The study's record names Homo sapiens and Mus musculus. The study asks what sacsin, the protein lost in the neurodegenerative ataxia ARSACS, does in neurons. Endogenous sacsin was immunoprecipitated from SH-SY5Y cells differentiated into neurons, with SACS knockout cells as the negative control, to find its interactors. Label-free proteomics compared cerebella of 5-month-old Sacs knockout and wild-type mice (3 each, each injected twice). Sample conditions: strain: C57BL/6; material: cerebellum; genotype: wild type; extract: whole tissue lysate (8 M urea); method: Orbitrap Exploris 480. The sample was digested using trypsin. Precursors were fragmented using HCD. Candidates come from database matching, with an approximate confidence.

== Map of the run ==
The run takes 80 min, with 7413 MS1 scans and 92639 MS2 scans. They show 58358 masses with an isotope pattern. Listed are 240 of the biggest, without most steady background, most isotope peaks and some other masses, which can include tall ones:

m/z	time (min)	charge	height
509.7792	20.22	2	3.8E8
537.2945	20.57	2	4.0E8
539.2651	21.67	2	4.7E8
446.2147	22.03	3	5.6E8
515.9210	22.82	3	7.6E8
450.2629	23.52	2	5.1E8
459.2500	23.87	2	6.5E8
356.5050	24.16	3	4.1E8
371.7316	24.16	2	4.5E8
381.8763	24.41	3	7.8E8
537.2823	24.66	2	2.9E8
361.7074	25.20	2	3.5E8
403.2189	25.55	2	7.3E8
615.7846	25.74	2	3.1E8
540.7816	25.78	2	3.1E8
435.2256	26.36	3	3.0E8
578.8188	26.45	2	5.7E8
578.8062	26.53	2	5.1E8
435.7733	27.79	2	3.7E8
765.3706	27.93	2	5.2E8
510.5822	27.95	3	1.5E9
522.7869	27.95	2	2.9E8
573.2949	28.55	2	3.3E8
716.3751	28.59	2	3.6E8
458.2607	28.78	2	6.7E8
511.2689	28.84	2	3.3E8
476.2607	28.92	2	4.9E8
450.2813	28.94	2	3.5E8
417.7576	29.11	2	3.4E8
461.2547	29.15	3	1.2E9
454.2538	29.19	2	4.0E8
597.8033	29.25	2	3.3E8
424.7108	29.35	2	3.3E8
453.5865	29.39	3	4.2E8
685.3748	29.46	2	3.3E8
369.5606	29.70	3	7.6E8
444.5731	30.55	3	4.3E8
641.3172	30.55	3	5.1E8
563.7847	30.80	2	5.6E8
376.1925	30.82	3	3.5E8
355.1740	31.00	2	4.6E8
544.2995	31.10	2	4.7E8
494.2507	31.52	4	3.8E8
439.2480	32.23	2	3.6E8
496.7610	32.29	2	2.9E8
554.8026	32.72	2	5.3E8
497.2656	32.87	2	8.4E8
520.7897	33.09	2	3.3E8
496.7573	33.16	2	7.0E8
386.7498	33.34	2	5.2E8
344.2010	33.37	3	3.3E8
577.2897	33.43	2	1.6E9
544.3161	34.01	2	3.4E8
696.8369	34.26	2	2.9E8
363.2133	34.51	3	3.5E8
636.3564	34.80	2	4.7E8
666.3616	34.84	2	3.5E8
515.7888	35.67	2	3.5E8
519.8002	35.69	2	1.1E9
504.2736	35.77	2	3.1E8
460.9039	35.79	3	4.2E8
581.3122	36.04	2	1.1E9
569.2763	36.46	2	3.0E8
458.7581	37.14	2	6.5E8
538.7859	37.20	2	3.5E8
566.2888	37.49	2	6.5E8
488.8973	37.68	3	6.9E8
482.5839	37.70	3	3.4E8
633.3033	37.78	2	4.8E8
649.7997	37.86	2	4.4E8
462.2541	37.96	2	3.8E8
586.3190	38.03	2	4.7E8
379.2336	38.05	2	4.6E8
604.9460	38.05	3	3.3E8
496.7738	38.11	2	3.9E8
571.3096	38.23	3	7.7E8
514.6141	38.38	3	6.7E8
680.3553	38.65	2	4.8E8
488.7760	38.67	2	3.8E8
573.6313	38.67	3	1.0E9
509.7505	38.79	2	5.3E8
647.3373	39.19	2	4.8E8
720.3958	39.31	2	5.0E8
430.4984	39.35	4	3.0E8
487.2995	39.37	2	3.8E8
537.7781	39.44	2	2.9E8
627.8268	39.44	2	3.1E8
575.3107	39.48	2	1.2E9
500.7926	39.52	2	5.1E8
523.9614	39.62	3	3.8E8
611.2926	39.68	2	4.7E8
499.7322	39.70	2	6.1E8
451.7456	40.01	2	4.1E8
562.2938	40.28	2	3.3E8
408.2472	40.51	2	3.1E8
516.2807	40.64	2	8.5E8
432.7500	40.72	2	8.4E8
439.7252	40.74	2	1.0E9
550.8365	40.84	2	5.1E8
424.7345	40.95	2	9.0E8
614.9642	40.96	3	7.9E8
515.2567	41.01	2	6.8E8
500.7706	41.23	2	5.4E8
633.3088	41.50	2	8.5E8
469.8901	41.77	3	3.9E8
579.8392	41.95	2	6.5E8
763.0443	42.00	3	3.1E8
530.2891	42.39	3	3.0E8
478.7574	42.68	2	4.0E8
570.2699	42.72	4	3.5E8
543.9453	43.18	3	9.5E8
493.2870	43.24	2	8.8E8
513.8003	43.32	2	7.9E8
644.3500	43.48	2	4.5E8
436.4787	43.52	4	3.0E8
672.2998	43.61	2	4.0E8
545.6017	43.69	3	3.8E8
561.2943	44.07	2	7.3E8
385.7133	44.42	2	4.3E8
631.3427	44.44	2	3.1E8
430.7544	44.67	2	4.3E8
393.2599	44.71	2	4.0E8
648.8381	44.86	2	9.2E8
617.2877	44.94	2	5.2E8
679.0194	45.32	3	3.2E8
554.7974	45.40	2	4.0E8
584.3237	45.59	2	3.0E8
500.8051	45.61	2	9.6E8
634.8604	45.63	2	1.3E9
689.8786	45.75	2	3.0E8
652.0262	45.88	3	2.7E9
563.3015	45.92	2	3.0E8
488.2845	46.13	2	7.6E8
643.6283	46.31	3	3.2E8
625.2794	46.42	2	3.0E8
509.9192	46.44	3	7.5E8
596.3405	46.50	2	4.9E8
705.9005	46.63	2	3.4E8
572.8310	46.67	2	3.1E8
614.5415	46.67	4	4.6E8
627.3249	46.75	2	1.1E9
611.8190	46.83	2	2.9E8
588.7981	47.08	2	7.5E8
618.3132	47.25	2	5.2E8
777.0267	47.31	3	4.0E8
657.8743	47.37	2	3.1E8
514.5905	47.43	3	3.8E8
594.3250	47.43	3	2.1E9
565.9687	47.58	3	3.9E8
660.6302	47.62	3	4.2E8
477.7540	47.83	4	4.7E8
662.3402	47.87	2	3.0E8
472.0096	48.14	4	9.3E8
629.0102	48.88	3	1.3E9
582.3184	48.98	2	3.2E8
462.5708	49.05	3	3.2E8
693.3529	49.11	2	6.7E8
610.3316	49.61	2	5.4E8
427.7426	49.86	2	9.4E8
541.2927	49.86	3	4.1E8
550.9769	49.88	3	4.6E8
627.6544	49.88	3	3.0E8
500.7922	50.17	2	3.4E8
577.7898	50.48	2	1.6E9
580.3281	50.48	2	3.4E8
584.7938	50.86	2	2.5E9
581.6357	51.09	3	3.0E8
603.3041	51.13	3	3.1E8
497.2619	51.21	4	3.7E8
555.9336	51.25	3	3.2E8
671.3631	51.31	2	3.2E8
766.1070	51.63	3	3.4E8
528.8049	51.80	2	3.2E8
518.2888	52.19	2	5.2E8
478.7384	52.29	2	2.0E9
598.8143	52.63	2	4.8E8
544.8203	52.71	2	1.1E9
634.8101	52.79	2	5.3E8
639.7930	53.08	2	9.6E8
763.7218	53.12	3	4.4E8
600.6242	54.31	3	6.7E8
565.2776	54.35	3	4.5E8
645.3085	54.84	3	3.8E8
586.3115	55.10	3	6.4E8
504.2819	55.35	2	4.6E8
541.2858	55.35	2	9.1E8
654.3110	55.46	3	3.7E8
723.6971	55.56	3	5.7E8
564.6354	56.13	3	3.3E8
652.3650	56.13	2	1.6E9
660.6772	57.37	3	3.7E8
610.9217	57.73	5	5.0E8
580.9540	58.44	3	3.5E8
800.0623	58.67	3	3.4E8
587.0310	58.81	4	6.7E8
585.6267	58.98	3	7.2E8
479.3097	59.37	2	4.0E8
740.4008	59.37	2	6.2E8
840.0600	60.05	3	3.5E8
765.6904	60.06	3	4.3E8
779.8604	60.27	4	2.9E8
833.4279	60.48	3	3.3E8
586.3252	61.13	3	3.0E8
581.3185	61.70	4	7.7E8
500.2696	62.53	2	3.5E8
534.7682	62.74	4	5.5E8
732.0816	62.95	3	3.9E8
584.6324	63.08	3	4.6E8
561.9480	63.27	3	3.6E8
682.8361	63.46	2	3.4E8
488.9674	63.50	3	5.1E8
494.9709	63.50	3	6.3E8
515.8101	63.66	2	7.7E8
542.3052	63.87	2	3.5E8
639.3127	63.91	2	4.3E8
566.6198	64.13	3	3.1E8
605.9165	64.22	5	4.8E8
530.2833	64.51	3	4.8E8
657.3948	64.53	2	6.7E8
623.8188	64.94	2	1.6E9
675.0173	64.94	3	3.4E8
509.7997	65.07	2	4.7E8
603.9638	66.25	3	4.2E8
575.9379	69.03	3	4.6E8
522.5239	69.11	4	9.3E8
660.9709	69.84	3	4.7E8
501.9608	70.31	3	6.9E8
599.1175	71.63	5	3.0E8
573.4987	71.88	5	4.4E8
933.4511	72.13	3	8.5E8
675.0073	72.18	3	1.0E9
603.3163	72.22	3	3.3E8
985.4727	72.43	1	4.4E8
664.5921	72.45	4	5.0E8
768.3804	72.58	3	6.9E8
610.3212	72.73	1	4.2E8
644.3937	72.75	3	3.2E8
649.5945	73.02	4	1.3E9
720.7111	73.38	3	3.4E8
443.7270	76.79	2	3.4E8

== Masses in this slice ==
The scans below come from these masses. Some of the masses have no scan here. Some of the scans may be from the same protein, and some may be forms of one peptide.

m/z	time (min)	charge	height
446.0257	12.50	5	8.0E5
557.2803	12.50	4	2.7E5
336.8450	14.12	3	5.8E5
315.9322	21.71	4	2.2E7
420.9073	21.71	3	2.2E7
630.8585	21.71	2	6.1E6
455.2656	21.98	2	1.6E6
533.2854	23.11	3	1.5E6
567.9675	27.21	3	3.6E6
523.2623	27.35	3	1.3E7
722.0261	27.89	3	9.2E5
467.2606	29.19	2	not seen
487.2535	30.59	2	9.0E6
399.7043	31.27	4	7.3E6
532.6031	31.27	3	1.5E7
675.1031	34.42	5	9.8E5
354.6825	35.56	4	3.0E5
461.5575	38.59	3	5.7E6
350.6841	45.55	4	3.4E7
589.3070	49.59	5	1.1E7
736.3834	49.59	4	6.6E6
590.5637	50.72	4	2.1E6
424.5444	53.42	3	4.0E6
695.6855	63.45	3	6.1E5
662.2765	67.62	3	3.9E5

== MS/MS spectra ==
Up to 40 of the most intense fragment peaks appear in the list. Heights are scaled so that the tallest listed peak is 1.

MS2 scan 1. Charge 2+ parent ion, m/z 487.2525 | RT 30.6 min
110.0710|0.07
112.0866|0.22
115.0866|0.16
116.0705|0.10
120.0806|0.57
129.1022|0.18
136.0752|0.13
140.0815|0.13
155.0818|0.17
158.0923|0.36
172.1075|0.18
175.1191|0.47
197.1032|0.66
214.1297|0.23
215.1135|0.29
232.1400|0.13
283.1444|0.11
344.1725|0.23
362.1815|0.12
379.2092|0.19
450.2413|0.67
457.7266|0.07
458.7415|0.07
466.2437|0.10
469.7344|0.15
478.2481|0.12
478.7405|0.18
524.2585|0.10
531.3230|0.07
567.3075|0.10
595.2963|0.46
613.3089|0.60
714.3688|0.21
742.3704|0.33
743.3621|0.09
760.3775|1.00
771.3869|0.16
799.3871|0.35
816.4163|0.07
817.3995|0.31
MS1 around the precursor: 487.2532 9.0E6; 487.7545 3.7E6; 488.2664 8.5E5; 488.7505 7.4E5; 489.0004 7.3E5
Best candidate: GRFYAFGR
ID confidence: 0.99
From: Elongation factor 2 (Eef2, P58252)
Identified fragments: [(112.0866, "immonium R-NH3"), (120.0806, "immonium F"), (136.0752, "immonium Y"), (158.0923, "y1-NH3"), (175.1191, "y1"), (197.1032, "b2-NH3"), (214.1297, "b2"), (215.1135, "y2-NH3"), (232.1400, "y2"), (344.1725, "b3-NH3"), (362.1815, "y3-NH3"), (379.2092, "y3"), (450.2413, "y4"), (458.7415, "y7++"), (478.2481, "parent-H2O++"), (478.7405, "parent-NH3++"), (524.2585, "b4"), (567.3075, "a5"), (595.2963, "b5"), (613.3089, "y5"), (714.3688, "a6"), (742.3704, "b6"), (760.3775, "y6"), (799.3871, "b7")]

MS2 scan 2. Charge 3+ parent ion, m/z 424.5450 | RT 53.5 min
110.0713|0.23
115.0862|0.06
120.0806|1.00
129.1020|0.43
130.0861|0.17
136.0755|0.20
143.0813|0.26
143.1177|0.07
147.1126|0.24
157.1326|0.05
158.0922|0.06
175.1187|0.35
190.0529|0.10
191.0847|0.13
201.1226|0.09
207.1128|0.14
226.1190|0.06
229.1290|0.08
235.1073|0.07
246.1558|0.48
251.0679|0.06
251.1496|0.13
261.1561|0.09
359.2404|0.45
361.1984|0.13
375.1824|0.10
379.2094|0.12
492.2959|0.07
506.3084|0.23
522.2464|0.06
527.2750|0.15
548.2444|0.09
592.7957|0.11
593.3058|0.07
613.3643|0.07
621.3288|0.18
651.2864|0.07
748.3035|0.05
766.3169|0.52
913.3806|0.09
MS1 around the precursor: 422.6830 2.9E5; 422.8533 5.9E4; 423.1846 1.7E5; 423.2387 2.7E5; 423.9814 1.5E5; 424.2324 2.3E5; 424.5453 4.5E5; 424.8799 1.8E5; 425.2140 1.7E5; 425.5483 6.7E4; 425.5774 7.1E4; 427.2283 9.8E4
Best candidate: SMRFEDFLAR
ID confidence: 0.99
From: 2-oxoglutarate dehydrogenase-like, mitochondrial (Ogdhl, B2RXT3)
Identified fragments: [(120.0806, "immonium F"), (158.0922, "y1-NH3"), (175.1187, "y1"), (191.0847, "a2"), (229.1290, "y2-NH3"), (246.1558, "y2"), (359.2404, "y3"), (375.1824, "b3"), (506.3084, "y4"), (522.2464, "b4"), (527.2750, "y8++"), (548.2444, "int. RFED"), (592.7957, "y9++"), (621.3288, "y5"), (651.2864, "b5"), (748.3035, "b6-H2O"), (766.3169, "b6"), (913.3806, "b7")]

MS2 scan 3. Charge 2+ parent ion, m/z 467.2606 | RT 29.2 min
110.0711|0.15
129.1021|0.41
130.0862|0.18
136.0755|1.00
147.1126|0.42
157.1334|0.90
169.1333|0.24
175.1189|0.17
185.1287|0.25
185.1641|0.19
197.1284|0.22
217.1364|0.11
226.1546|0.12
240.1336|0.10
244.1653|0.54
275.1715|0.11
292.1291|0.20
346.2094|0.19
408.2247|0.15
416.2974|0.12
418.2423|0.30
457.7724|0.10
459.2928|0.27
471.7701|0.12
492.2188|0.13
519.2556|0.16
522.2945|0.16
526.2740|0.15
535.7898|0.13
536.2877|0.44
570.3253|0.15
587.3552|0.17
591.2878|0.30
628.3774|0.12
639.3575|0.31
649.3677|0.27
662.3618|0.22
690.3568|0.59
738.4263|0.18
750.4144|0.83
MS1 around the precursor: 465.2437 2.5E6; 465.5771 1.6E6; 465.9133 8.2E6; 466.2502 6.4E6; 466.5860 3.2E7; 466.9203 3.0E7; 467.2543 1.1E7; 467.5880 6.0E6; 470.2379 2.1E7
Best candidate: unidentified

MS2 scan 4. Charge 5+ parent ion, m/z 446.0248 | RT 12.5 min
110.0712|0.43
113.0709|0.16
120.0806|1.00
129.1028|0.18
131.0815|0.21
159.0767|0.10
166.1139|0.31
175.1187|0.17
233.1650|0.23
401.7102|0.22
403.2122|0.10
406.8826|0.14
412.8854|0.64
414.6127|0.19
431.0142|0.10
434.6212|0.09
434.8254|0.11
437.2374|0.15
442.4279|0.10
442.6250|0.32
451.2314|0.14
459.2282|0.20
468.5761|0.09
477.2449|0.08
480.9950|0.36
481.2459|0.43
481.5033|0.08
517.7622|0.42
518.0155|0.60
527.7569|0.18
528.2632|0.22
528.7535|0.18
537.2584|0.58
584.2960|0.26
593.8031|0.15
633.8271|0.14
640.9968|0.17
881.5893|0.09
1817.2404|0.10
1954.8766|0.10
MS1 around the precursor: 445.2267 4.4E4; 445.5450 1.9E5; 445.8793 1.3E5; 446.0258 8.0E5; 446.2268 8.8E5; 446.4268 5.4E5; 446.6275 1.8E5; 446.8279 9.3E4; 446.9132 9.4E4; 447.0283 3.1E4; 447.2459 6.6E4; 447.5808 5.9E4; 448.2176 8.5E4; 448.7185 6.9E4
Best candidate: GTFSHRHHVLHDQEVDRR
ID confidence: 0.99
From: 2-oxoglutarate dehydrogenase-like, mitochondrial (Ogdhl, B2RXT3)
Identified fragments: [(110.0712, "immonium H"), (120.0806, "immonium F"), (131.0815, "a2"), (159.0767, "b2"), (166.1139, "y2++"), (175.1187, "y1"), (401.7102, "y6++"), (434.6212, "y17^5"), (434.8254, "y17^5 isotope"), (442.4279, "parent-H2O^5"), (442.6250, "parent-NH3^5"), (459.2282, "y7++"), (468.5761, "y11+++"), (527.7569, "y8++"), (528.2632, "y8++ isotope"), (584.2960, "y9++"), (633.8271, "y10++"), (640.9968, "y15+++")]

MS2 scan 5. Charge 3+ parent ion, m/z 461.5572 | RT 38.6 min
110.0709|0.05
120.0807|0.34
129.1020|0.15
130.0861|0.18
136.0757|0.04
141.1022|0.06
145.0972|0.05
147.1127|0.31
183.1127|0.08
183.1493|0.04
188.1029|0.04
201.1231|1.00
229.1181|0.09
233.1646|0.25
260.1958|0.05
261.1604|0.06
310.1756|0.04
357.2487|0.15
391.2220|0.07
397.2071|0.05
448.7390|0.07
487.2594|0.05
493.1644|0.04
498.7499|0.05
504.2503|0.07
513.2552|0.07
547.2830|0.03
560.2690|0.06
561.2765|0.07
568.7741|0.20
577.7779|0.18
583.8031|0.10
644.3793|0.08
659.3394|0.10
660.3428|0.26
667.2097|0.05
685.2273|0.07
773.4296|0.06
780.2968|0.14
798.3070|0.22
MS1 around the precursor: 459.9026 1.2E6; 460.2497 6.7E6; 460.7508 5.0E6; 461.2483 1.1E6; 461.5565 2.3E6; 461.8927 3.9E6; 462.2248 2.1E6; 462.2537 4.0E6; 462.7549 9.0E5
Best candidate: DLEEDHACIPIK
ID confidence: 0.99
From: Elongation factor 2 (Eef2, P58252)
Identified fragments: [(110.0709, "immonium H"), (129.1020, "y1-H2O"), (130.0861, "y1-NH3"), (147.1127, "y1"), (201.1231, "a2"), (229.1181, "b2"), (260.1958, "y2"), (357.2487, "y3"), (391.2220, "y7++"), (448.7390, "y8++"), (504.2503, "y9-H2O++"), (513.2552, "y9++"), (568.7741, "y10-H2O++"), (577.7779, "y10++"), (644.3793, "y6")]

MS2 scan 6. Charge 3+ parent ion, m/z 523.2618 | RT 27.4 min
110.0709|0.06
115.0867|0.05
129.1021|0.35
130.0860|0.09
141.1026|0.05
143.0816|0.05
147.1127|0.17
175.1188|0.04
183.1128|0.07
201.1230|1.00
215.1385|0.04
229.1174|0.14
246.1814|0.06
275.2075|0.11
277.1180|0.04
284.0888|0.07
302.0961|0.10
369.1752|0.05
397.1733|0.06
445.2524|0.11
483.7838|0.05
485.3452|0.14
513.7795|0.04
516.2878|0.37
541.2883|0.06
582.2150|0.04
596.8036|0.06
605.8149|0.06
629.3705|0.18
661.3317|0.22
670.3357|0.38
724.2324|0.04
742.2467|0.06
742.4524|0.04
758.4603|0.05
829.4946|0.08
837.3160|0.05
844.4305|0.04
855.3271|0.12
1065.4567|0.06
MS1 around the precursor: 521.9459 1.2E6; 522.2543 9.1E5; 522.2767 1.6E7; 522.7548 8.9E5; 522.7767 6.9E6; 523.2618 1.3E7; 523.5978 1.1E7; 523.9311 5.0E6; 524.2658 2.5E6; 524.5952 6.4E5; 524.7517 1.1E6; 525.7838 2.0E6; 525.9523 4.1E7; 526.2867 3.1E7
Against scan 5, this peptide measures about 185.11 Da heavier. The peaks in common include scan 5's b2 and y1. Moved by the same mass, divided by the ion's charge: scan 5's y6 to 829.4946 (y7 here), y7++ to 483.7838 (y8++ here), y8++ to 541.2883 (y9++ here), y9++ to 605.8149 (y10++ here), y10++ to 670.3357 (y11++ here).
Best candidate: DLEEDHAC(+57.02)IPIKK
ID confidence: 0.99
From: Elongation factor 2 (Eef2, P58252)
Identified fragments: [(110.0709, "immonium H"), (129.1021, "y1-H2O"), (130.0860, "y1-NH3"), (147.1127, "y1"), (201.1230, "a2"), (229.1174, "b2"), (275.2075, "y2"), (483.7838, "y8++"), (485.3452, "y4"), (541.2883, "y9++"), (596.8036, "y10-H2O++"), (605.8149, "y10++"), (661.3317, "y11-H2O++"), (670.3357, "y11++"), (758.4603, "y6"), (829.4946, "y7")]
Further peaks fit a co-eluting peptide: EGDLIAAQAR (2+, m/z 522.28): y1 175.1188, b3 302.0961, y4 445.2524, y5 516.2878, y6 629.3705, y7 742.4524

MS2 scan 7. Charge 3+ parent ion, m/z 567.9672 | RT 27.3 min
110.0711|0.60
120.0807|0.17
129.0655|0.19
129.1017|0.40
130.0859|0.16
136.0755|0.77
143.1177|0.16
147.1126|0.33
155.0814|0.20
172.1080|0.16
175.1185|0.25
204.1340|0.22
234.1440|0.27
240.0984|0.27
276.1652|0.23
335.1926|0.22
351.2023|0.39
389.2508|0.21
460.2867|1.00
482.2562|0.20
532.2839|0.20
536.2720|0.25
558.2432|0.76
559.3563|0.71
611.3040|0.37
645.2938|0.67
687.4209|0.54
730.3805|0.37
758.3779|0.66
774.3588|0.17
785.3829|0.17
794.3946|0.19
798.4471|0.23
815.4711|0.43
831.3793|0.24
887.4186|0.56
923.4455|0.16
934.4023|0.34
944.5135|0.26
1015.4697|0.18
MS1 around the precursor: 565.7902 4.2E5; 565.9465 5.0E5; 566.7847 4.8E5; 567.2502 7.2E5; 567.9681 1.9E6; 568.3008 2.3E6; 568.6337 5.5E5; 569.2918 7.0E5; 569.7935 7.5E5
Best candidate: ERSSQGLEQQVAITR
ID confidence: 0.99
From: 2-oxoglutarate dehydrogenase-like, mitochondrial (Ogdhl, B2RXT3)
Identified fragments: [(175.1185, "y1"), (276.1652, "y2"), (389.2508, "y3"), (460.2867, "y4"), (559.3563, "y5"), (645.2938, "b6"), (730.3805, "a7"), (758.3779, "b7"), (798.4471, "y7-NH3"), (815.4711, "y7"), (887.4186, "b8"), (944.5135, "y8"), (1015.4697, "b9")]

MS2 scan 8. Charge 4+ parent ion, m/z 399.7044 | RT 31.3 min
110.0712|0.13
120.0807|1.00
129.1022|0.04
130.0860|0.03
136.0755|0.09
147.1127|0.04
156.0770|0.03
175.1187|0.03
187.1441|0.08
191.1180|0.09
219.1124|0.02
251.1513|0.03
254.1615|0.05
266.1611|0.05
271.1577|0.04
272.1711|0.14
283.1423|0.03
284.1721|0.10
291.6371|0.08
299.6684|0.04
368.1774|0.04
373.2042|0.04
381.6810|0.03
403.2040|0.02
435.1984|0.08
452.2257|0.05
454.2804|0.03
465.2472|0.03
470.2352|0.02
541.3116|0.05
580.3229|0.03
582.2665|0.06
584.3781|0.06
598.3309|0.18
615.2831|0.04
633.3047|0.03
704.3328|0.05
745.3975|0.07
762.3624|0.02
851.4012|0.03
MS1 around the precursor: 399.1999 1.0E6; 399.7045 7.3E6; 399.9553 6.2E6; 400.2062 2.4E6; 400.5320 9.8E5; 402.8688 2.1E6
Best candidate: FYRDPTAFGSGIHK
ID confidence: 0.99
From: Hyaluronan and proteoglycan link protein 1 (Hapln1, Q9QUP5)
Identified fragments: [(110.0712, "immonium H"), (120.0807, "immonium F"), (129.1022, "y1-H2O"), (130.0860, "y1-NH3"), (136.0755, "immonium Y"), (147.1127, "y1"), (191.1180, "int. AF-CO"), (219.1124, "int. AF"), (251.1513, "int. IH"), (266.1611, "y2-H2O"), (271.1577, "y5++"), (283.1423, "a2"), (284.1721, "y2"), (291.6371, "b4++"), (299.6684, "y6++"), (373.2042, "y7++"), (381.6810, "b6-H2O++"), (435.1984, "int. YRD"), (454.2804, "y4"), (470.2352, "int. RDPT"), (541.3116, "y5"), (580.3229, "y6-H2O"), (582.2665, "b4"), (598.3309, "y6"), (745.3975, "y7"), (762.3624, "b6-H2O"), (851.4012, "b7")]

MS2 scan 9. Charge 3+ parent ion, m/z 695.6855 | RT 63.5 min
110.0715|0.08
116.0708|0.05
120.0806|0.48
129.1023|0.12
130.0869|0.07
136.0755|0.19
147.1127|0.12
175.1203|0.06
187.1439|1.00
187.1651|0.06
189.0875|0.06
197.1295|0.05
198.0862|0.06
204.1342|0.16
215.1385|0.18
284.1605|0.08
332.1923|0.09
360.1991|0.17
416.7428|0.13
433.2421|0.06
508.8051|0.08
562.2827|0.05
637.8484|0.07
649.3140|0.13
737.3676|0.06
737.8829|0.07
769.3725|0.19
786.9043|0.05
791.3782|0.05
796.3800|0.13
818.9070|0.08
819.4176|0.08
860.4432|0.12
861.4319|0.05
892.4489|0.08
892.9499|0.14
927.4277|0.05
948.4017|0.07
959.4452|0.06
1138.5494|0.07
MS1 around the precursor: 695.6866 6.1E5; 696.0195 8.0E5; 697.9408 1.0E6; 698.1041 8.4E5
Best candidate: STLFVPRLPDSYATWM(+15.99)GK
ID confidence: 0.90
From: Xaa-Pro dipeptidase (Pepd, Q11136)
Identified fragments: [(120.0806, "immonium F"), (129.1023, "y1-H2O"), (130.0869, "y1-NH3"), (136.0755, "immonium Y"), (147.1127, "y1"), (189.0875, "b2"), (204.1342, "y2"), (284.1605, "b3-H2O"), (769.3725, "y13++"), (818.9070, "y14++"), (860.4432, "y15-CH4SO++"), (892.4489, "y15++"), (892.9499, "y15++ isotope"), (959.4452, "y8")]

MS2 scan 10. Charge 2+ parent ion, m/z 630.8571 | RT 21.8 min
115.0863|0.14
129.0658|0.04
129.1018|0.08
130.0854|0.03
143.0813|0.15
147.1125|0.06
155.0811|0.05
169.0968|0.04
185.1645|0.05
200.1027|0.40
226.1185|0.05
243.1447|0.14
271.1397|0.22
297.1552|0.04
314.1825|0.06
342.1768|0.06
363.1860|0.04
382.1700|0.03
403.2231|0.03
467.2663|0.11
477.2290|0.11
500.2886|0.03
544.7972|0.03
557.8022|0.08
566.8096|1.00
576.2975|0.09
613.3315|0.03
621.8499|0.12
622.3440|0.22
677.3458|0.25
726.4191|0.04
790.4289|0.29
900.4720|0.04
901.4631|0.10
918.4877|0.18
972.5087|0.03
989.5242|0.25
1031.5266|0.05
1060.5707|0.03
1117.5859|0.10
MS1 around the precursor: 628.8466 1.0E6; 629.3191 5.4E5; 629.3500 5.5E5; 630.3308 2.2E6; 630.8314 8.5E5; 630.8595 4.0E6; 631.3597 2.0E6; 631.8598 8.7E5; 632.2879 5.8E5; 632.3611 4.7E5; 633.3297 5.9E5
Best candidate: LVDRLETMRK
ID confidence: 0.90
From: Rabphilin-3A (Rph3a, P47708)
Identified fragments: [(129.1018, "y1-H2O"), (130.0854, "y1-NH3"), (147.1125, "y1"), (185.1645, "a2"), (467.2663, "y7++"), (557.8022, "b9++"), (621.8499, "parent-H2O++"), (622.3440, "parent-NH3++"), (726.4191, "b6"), (1031.5266, "y8-NH3")]

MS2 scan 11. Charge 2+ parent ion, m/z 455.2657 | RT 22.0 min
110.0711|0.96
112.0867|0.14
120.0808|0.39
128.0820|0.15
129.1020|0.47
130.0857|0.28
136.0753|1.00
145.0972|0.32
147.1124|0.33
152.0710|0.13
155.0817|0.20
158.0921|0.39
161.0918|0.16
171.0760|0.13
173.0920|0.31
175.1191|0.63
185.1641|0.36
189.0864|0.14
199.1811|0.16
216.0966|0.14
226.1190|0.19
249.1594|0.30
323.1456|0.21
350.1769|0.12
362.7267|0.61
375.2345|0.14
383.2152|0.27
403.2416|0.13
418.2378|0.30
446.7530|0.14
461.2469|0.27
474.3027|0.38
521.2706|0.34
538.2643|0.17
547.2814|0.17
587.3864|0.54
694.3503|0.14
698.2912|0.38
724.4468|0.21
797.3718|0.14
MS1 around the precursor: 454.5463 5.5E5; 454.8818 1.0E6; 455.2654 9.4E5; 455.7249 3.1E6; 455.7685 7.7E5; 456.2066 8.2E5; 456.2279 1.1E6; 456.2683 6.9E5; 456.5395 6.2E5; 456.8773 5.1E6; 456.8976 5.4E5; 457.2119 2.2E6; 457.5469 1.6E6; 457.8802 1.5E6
Best candidate: NAHLVSLR
ID confidence: 0.99
From: 2-oxoglutarate dehydrogenase-like, mitochondrial (Ogdhl, B2RXT3)
Identified fragments: [(110.0711, "immonium H"), (112.0867, "immonium R-NH3"), (158.0921, "a2"), (175.1191, "y1"), (323.1456, "b3"), (362.7267, "y6++"), (375.2345, "y3"), (446.7530, "parent-NH3++"), (474.3027, "y4"), (587.3864, "y5"), (724.4468, "y6")]

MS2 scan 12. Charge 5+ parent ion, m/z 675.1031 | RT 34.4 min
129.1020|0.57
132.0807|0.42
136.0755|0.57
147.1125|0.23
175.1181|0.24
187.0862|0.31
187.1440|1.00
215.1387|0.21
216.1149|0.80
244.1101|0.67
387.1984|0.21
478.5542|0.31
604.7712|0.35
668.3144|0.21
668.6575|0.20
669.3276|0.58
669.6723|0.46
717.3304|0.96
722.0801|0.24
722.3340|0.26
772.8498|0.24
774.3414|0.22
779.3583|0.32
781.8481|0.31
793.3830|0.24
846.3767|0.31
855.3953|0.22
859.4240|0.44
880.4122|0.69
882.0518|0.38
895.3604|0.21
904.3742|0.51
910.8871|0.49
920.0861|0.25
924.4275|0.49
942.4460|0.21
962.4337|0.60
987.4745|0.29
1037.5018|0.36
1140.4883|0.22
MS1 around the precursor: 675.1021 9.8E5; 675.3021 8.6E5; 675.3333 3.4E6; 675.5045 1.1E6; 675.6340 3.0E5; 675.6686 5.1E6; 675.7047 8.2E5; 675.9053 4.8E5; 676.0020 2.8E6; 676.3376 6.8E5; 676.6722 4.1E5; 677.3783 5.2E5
Best candidate: GWNEGALGGHLSESGVEEEPQHESGQHQTER
ID confidence: 0.90
From: Raftlin-2 (Rftn2, Q8CHX7)
Identified fragments: [(175.1181, "y1"), (216.1149, "a2"), (244.1101, "b2"), (387.1984, "y3-H2O"), (478.5542, "y12+++"), (604.7712, "y10++"), (717.3304, "y12++"), (772.8498, "y13-H2O++"), (781.8481, "y13++"), (846.3767, "y14++"), (855.3953, "y7"), (882.0518, "y24+++"), (910.8871, "y15++"), (924.4275, "y8-H2O"), (942.4460, "y8"), (962.4337, "y27+++"), (1140.4883, "y20++")]

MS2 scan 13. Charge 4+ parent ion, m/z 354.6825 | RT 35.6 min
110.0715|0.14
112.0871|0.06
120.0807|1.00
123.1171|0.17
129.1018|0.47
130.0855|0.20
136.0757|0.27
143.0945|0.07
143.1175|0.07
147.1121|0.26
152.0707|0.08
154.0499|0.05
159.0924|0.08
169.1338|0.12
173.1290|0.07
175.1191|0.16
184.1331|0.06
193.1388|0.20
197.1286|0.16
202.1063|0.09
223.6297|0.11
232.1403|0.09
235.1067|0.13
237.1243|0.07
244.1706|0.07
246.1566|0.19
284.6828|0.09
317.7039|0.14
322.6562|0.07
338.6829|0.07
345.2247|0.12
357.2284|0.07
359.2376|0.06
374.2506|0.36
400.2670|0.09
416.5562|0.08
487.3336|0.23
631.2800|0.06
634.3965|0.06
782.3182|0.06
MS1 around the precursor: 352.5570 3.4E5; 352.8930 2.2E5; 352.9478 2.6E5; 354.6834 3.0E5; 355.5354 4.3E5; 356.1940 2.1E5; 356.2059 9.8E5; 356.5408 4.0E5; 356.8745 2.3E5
Best candidate: SM(+15.99)RFEDFLARK
ID confidence: 0.90
From: 2-oxoglutarate dehydrogenase-like, mitochondrial (Ogdhl, B2RXT3)
Identified fragments: [(112.0871, "immonium R-NH3"), (120.0807, "immonium F"), (129.1018, "y1-H2O"), (130.0855, "y1-NH3"), (147.1121, "y1"), (244.1706, "y4++"), (317.7039, "y5++"), (338.6829, "parent-CH4SO++++"), (357.2284, "y3-NH3"), (374.2506, "y3"), (487.3336, "y4"), (634.3965, "y5"), (782.3182, "b6")]

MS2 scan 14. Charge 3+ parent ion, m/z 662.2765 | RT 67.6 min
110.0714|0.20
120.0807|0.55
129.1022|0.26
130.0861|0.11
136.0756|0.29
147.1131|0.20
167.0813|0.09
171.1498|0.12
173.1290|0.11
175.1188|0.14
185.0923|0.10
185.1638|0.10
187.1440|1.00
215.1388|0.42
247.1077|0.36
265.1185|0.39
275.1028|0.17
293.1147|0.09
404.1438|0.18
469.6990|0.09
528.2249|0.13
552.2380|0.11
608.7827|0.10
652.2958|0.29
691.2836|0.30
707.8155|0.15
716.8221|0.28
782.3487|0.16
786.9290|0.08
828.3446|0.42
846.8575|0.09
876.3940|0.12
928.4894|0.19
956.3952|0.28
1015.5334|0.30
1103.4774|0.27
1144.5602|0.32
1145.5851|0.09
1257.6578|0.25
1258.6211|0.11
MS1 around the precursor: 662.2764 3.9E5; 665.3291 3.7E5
Best candidate: EYEMESLFQHYCYSR
ID confidence: 0.99
From: Xaa-Pro dipeptidase (Pepd, Q11136)
Identified fragments: [(110.0714, "immonium H"), (120.0807, "immonium F"), (136.0756, "immonium Y"), (175.1188, "y1"), (265.1185, "a2"), (275.1028, "b2-H2O"), (293.1147, "b2"), (404.1438, "b3-H2O"), (469.6990, "y7-H2O++"), (528.2249, "y4"), (552.2380, "y8++"), (608.7827, "y9++"), (652.2958, "y10++"), (691.2836, "y5"), (707.8155, "y11-H2O++"), (716.8221, "y11++"), (782.3487, "y12++"), (828.3446, "y6"), (846.8575, "y13++"), (956.3952, "y7"), (1103.4774, "y8")]

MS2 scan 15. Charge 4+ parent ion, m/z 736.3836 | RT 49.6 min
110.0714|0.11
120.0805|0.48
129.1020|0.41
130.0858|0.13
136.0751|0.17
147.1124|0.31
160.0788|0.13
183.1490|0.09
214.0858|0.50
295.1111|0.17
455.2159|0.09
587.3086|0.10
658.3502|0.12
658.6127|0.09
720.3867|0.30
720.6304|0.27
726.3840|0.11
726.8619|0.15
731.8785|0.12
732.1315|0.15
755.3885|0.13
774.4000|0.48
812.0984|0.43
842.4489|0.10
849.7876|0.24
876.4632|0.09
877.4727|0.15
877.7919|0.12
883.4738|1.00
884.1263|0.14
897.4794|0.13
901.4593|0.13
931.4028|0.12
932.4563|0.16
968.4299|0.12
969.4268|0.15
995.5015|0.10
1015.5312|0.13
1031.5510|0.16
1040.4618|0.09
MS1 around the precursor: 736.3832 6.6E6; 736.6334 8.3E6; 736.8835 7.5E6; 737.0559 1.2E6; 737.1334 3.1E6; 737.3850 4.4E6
Best candidate: FM(+15.99)TLLGHSRPIWYVGRDPAAAPATGNK
ID confidence: 0.90
From: 2-oxoglutarate dehydrogenase-like, mitochondrial (Ogdhl, B2RXT3)
Identified fragments: [(110.0714, "immonium H"), (120.0805, "immonium F"), (129.1020, "y1-H2O"), (130.0858, "y1-NH3"), (136.0751, "immonium Y"), (147.1124, "y1"), (295.1111, "b2"), (587.3086, "y6"), (658.3502, "y7"), (720.3867, "parent-CH4SO++++"), (731.8785, "parent-H2O++++"), (732.1315, "parent-NH3++++"), (755.3885, "y21+++"), (774.4000, "y22+++"), (812.0984, "y23+++"), (849.7876, "y24+++"), (883.4738, "y25+++"), (897.4794, "y10")]

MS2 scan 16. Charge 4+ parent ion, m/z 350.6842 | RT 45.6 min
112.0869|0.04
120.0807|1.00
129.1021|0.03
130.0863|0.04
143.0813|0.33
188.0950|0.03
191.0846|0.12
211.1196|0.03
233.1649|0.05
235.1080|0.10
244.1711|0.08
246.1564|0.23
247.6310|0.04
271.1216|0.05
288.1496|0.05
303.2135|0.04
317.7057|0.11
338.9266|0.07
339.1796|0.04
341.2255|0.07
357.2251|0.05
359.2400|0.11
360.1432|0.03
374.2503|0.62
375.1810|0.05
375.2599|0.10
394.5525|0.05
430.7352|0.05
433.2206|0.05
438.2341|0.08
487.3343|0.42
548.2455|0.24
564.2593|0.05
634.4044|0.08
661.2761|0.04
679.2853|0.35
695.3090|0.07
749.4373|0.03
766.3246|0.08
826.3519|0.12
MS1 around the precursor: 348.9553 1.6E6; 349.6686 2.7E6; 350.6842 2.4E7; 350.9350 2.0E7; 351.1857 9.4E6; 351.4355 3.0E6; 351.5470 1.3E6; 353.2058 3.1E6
Relative to scan 13, the neutral mass is about 15.99 Da lighter. Shared peaks include that scan's y3, y4, y4++, y5 and y5++. Shifted by that mass: that scan's b6 to 766.3246.
Best candidate: SMRFEDFLARK
ID confidence: 0.99
From: 2-oxoglutarate dehydrogenase-like, mitochondrial (Ogdhl, B2RXT3)
Identified fragments: [(112.0869, "immonium R-NH3"), (120.0807, "immonium F"), (129.1021, "y1-H2O"), (130.0863, "y1-NH3"), (188.0950, "b3++"), (191.0846, "a2"), (244.1711, "y4++"), (288.1496, "int. MR"), (303.2135, "y2"), (317.7057, "y5++"), (357.2251, "y3-NH3"), (374.2503, "y3"), (375.1810, "b3"), (394.5525, "y9+++"), (430.7352, "y7-H2O++"), (433.2206, "int. RFE"), (438.2341, "y10+++"), (487.3343, "y4"), (548.2455, "int. RFED"), (564.2593, "int. MRFE"), (634.4044, "y5"), (749.4373, "y6"), (766.3246, "b6")]

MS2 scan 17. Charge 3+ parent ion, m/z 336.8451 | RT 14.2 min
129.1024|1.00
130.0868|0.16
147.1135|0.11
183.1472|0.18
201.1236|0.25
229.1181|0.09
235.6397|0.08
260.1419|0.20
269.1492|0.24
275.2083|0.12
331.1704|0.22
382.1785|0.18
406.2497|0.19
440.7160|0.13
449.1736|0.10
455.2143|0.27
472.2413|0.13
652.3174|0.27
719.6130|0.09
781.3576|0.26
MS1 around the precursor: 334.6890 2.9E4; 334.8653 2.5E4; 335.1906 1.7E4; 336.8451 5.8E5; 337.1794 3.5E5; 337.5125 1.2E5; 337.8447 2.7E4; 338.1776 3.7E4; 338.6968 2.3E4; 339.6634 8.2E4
Best candidate: KVEDMMKK
ID confidence: 0.99
From: Elongation factor 2 (Eef2, P58252)
Identified fragments: [(129.1024, "y1-H2O"), (130.0868, "y1-NH3"), (147.1135, "y1"), (201.1236, "int. VE-CO"), (229.1181, "int. VE"), (260.1419, "int. MK"), (269.1492, "y4++"), (275.2083, "y2"), (331.1704, "parent-NH3+++"), (382.1785, "y6-H2O++"), (406.2497, "y3"), (440.7160, "y7++"), (455.2143, "b4-NH3"), (472.2413, "b4"), (652.3174, "y5"), (781.3576, "y6")]

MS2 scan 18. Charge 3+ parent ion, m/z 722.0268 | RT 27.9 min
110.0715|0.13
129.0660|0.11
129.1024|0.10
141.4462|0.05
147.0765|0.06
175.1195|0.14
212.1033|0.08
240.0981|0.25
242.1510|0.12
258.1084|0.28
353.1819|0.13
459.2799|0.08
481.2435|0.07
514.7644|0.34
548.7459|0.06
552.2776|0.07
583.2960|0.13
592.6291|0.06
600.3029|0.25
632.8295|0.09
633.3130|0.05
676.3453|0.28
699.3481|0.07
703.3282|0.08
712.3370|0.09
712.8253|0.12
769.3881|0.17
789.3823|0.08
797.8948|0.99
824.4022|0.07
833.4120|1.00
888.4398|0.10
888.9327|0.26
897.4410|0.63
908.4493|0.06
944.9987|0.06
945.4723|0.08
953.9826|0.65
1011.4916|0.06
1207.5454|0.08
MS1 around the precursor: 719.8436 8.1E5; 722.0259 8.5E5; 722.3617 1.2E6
Best candidate: EQLQAGWSVHPGAQTDRQR
ID confidence: 0.99
From: Rabphilin-3A (Rph3a, P47708)
Identified fragments: [(110.0715, "immonium H"), (129.0660, "int. AG"), (175.1195, "y1"), (240.0981, "b2-H2O"), (242.1510, "int. QL"), (258.1084, "b2"), (353.1819, "b3-H2O"), (459.2799, "y3"), (481.2435, "b4-H2O"), (514.7644, "y9++"), (552.2776, "b5-H2O"), (583.2960, "y10++"), (632.8295, "y11++"), (676.3453, "y12++"), (769.3881, "y13++"), (789.3823, "y14-NH3++"), (797.8948, "y14++"), (824.4022, "y15-H2O++"), (833.4120, "y15++"), (888.4398, "y16-H2O++"), (888.9327, "y16-NH3++"), (897.4410, "y16++"), (945.4723, "y17-NH3++"), (953.9826, "y17++"), (1011.4916, "y9-NH3")]

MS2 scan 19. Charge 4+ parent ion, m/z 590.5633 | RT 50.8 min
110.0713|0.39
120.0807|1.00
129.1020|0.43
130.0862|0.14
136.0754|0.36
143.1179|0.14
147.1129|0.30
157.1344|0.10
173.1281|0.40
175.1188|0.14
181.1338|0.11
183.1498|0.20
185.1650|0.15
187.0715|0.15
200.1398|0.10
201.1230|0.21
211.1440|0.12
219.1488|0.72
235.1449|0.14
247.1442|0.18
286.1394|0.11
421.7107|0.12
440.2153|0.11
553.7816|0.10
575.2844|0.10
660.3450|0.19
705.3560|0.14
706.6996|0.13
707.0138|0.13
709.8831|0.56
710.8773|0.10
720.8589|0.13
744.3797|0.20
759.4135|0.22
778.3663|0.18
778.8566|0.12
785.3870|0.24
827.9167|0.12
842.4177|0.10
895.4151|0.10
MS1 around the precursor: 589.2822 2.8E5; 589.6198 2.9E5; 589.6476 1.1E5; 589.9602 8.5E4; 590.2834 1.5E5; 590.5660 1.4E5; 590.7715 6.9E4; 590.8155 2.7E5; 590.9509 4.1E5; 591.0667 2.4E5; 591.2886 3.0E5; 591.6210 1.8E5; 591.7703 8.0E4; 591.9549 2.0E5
Best candidate: KLDYGQHVVAGTPGRVFDMIR
ID confidence: 0.90
From: Eukaryotic initiation factor 4A-III (Eif4a3, Q91VC3)
Identified fragments: [(110.0713, "immonium H"), (120.0807, "immonium F"), (136.0754, "immonium Y"), (175.1188, "y1"), (219.1488, "int. VF-CO"), (247.1442, "int. VF"), (421.7107, "b7++"), (660.3450, "y12++"), (705.3560, "b6"), (706.6996, "y19+++"), (709.8831, "y13++"), (744.3797, "y20+++"), (759.4135, "y14++"), (842.4177, "b7")]

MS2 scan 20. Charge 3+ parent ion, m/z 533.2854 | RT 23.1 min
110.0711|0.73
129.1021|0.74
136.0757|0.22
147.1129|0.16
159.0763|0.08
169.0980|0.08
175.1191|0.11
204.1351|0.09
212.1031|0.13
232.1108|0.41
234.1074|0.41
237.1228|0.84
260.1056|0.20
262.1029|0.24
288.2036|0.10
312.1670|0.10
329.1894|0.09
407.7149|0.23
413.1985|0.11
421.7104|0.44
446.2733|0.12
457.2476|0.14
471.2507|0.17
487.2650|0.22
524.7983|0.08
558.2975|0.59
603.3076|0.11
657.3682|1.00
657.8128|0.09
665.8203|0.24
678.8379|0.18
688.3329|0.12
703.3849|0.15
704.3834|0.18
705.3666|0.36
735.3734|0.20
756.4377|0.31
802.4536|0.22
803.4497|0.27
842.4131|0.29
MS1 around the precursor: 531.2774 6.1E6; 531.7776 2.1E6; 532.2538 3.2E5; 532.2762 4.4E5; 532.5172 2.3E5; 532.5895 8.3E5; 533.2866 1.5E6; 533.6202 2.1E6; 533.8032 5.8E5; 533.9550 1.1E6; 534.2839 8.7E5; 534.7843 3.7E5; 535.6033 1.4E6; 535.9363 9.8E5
Relative to scan 19, this peptide measures about 761.39 Da lighter. Shared peaks include scan 19's b6, b7, b7++ and y1.
Best candidate: KLDYGQHVVAGTPGR
ID confidence: 0.99
From: Eukaryotic initiation factor 4A-III (Eif4a3, Q91VC3)
Identified fragments: [(110.0711, "immonium H"), (136.0757, "immonium Y"), (159.0763, "int. GT"), (175.1191, "y1"), (312.1670, "y3-NH3"), (329.1894, "y3"), (413.1985, "b7-NH3++"), (421.7104, "b7++"), (471.2507, "b8++"), (487.2650, "y5"), (558.2975, "y6"), (657.3682, "y7"), (678.8379, "y13++"), (688.3329, "b6-NH3"), (705.3666, "b6"), (735.3734, "y14++"), (756.4377, "y8"), (842.4131, "b7")]

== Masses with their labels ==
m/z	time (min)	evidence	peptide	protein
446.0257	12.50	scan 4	GTFSHRHHVLHDQEVDRR	Ogdhl
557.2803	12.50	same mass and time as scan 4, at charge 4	GTFSHRHHVLHDQEVDRR	Ogdhl
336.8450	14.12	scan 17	KVEDMMKK	Eef2
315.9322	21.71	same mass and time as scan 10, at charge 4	LVDRLETMRK	Rph3a
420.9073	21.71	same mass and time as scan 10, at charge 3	LVDRLETMRK	Rph3a
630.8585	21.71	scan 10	LVDRLETMRK	Rph3a
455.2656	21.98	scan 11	NAHLVSLR	Ogdhl
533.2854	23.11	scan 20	KLDYGQHVVAGTPGR	Eif4a3
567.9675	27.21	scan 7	ERSSQGLEQQVAITR	Ogdhl
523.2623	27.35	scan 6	DLEEDHAC(+57.02)IPIKK	Eef2
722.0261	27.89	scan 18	EQLQAGWSVHPGAQTDRQR	Rph3a
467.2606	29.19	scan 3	unknown	-
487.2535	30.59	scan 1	GRFYAFGR	Eef2
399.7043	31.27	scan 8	FYRDPTAFGSGIHK	Hapln1
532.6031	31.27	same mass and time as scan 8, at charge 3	FYRDPTAFGSGIHK	Hapln1
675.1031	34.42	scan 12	GWNEGALGGHLSESGVEEEPQHESGQHQTER	Rftn2
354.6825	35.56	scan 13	SM(+15.99)RFEDFLARK	Ogdhl
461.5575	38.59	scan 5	DLEEDHACIPIK	Eef2
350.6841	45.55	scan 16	SMRFEDFLARK	Ogdhl
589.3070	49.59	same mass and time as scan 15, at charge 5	FM(+15.99)TLLGHSRPIWYVGRDPAAAPATGNK	Ogdhl
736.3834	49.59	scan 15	FM(+15.99)TLLGHSRPIWYVGRDPAAAPATGNK	Ogdhl
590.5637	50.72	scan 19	KLDYGQHVVAGTPGRVFDMIR	Eif4a3
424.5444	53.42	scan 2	SMRFEDFLAR	Ogdhl
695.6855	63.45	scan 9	STLFVPRLPDSYATWM(+15.99)GK	Pepd
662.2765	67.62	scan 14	EYEMESLFQHYCYSR	Pepd

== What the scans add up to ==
- Scans 1, 5, 6 and 17: 4 peptides of Elongation factor 2 (Eef2, P58252). These scans cover residues 252-259, 408-415 and 560-572 of its 858 residues.
- Scans 2, 4, 7, 11, 13, 15 and 16: 6 peptides of 2-oxoglutarate dehydrogenase-like, mitochondrial (Ogdhl, B2RXT3). These scans cover residues 248-258, 668-685, 901-915 and 959-993 of its 1010 residues.
- Scans 9 and 14: 2 peptides of Xaa-Pro dipeptidase (Pepd, Q11136). These scans cover residues 93-110 and 219-233 of its 493 residues.
- Scans 10 and 18: 2 peptides of Rabphilin-3A (Rph3a, P47708). These scans cover residues 23-41 and 75-84 of its 681 residues.
- Scans 19 and 20: 2 peptides of Eukaryotic initiation factor 4A-III (Eif4a3, Q91VC3). These scans cover residues 152-172 of its 411 residues.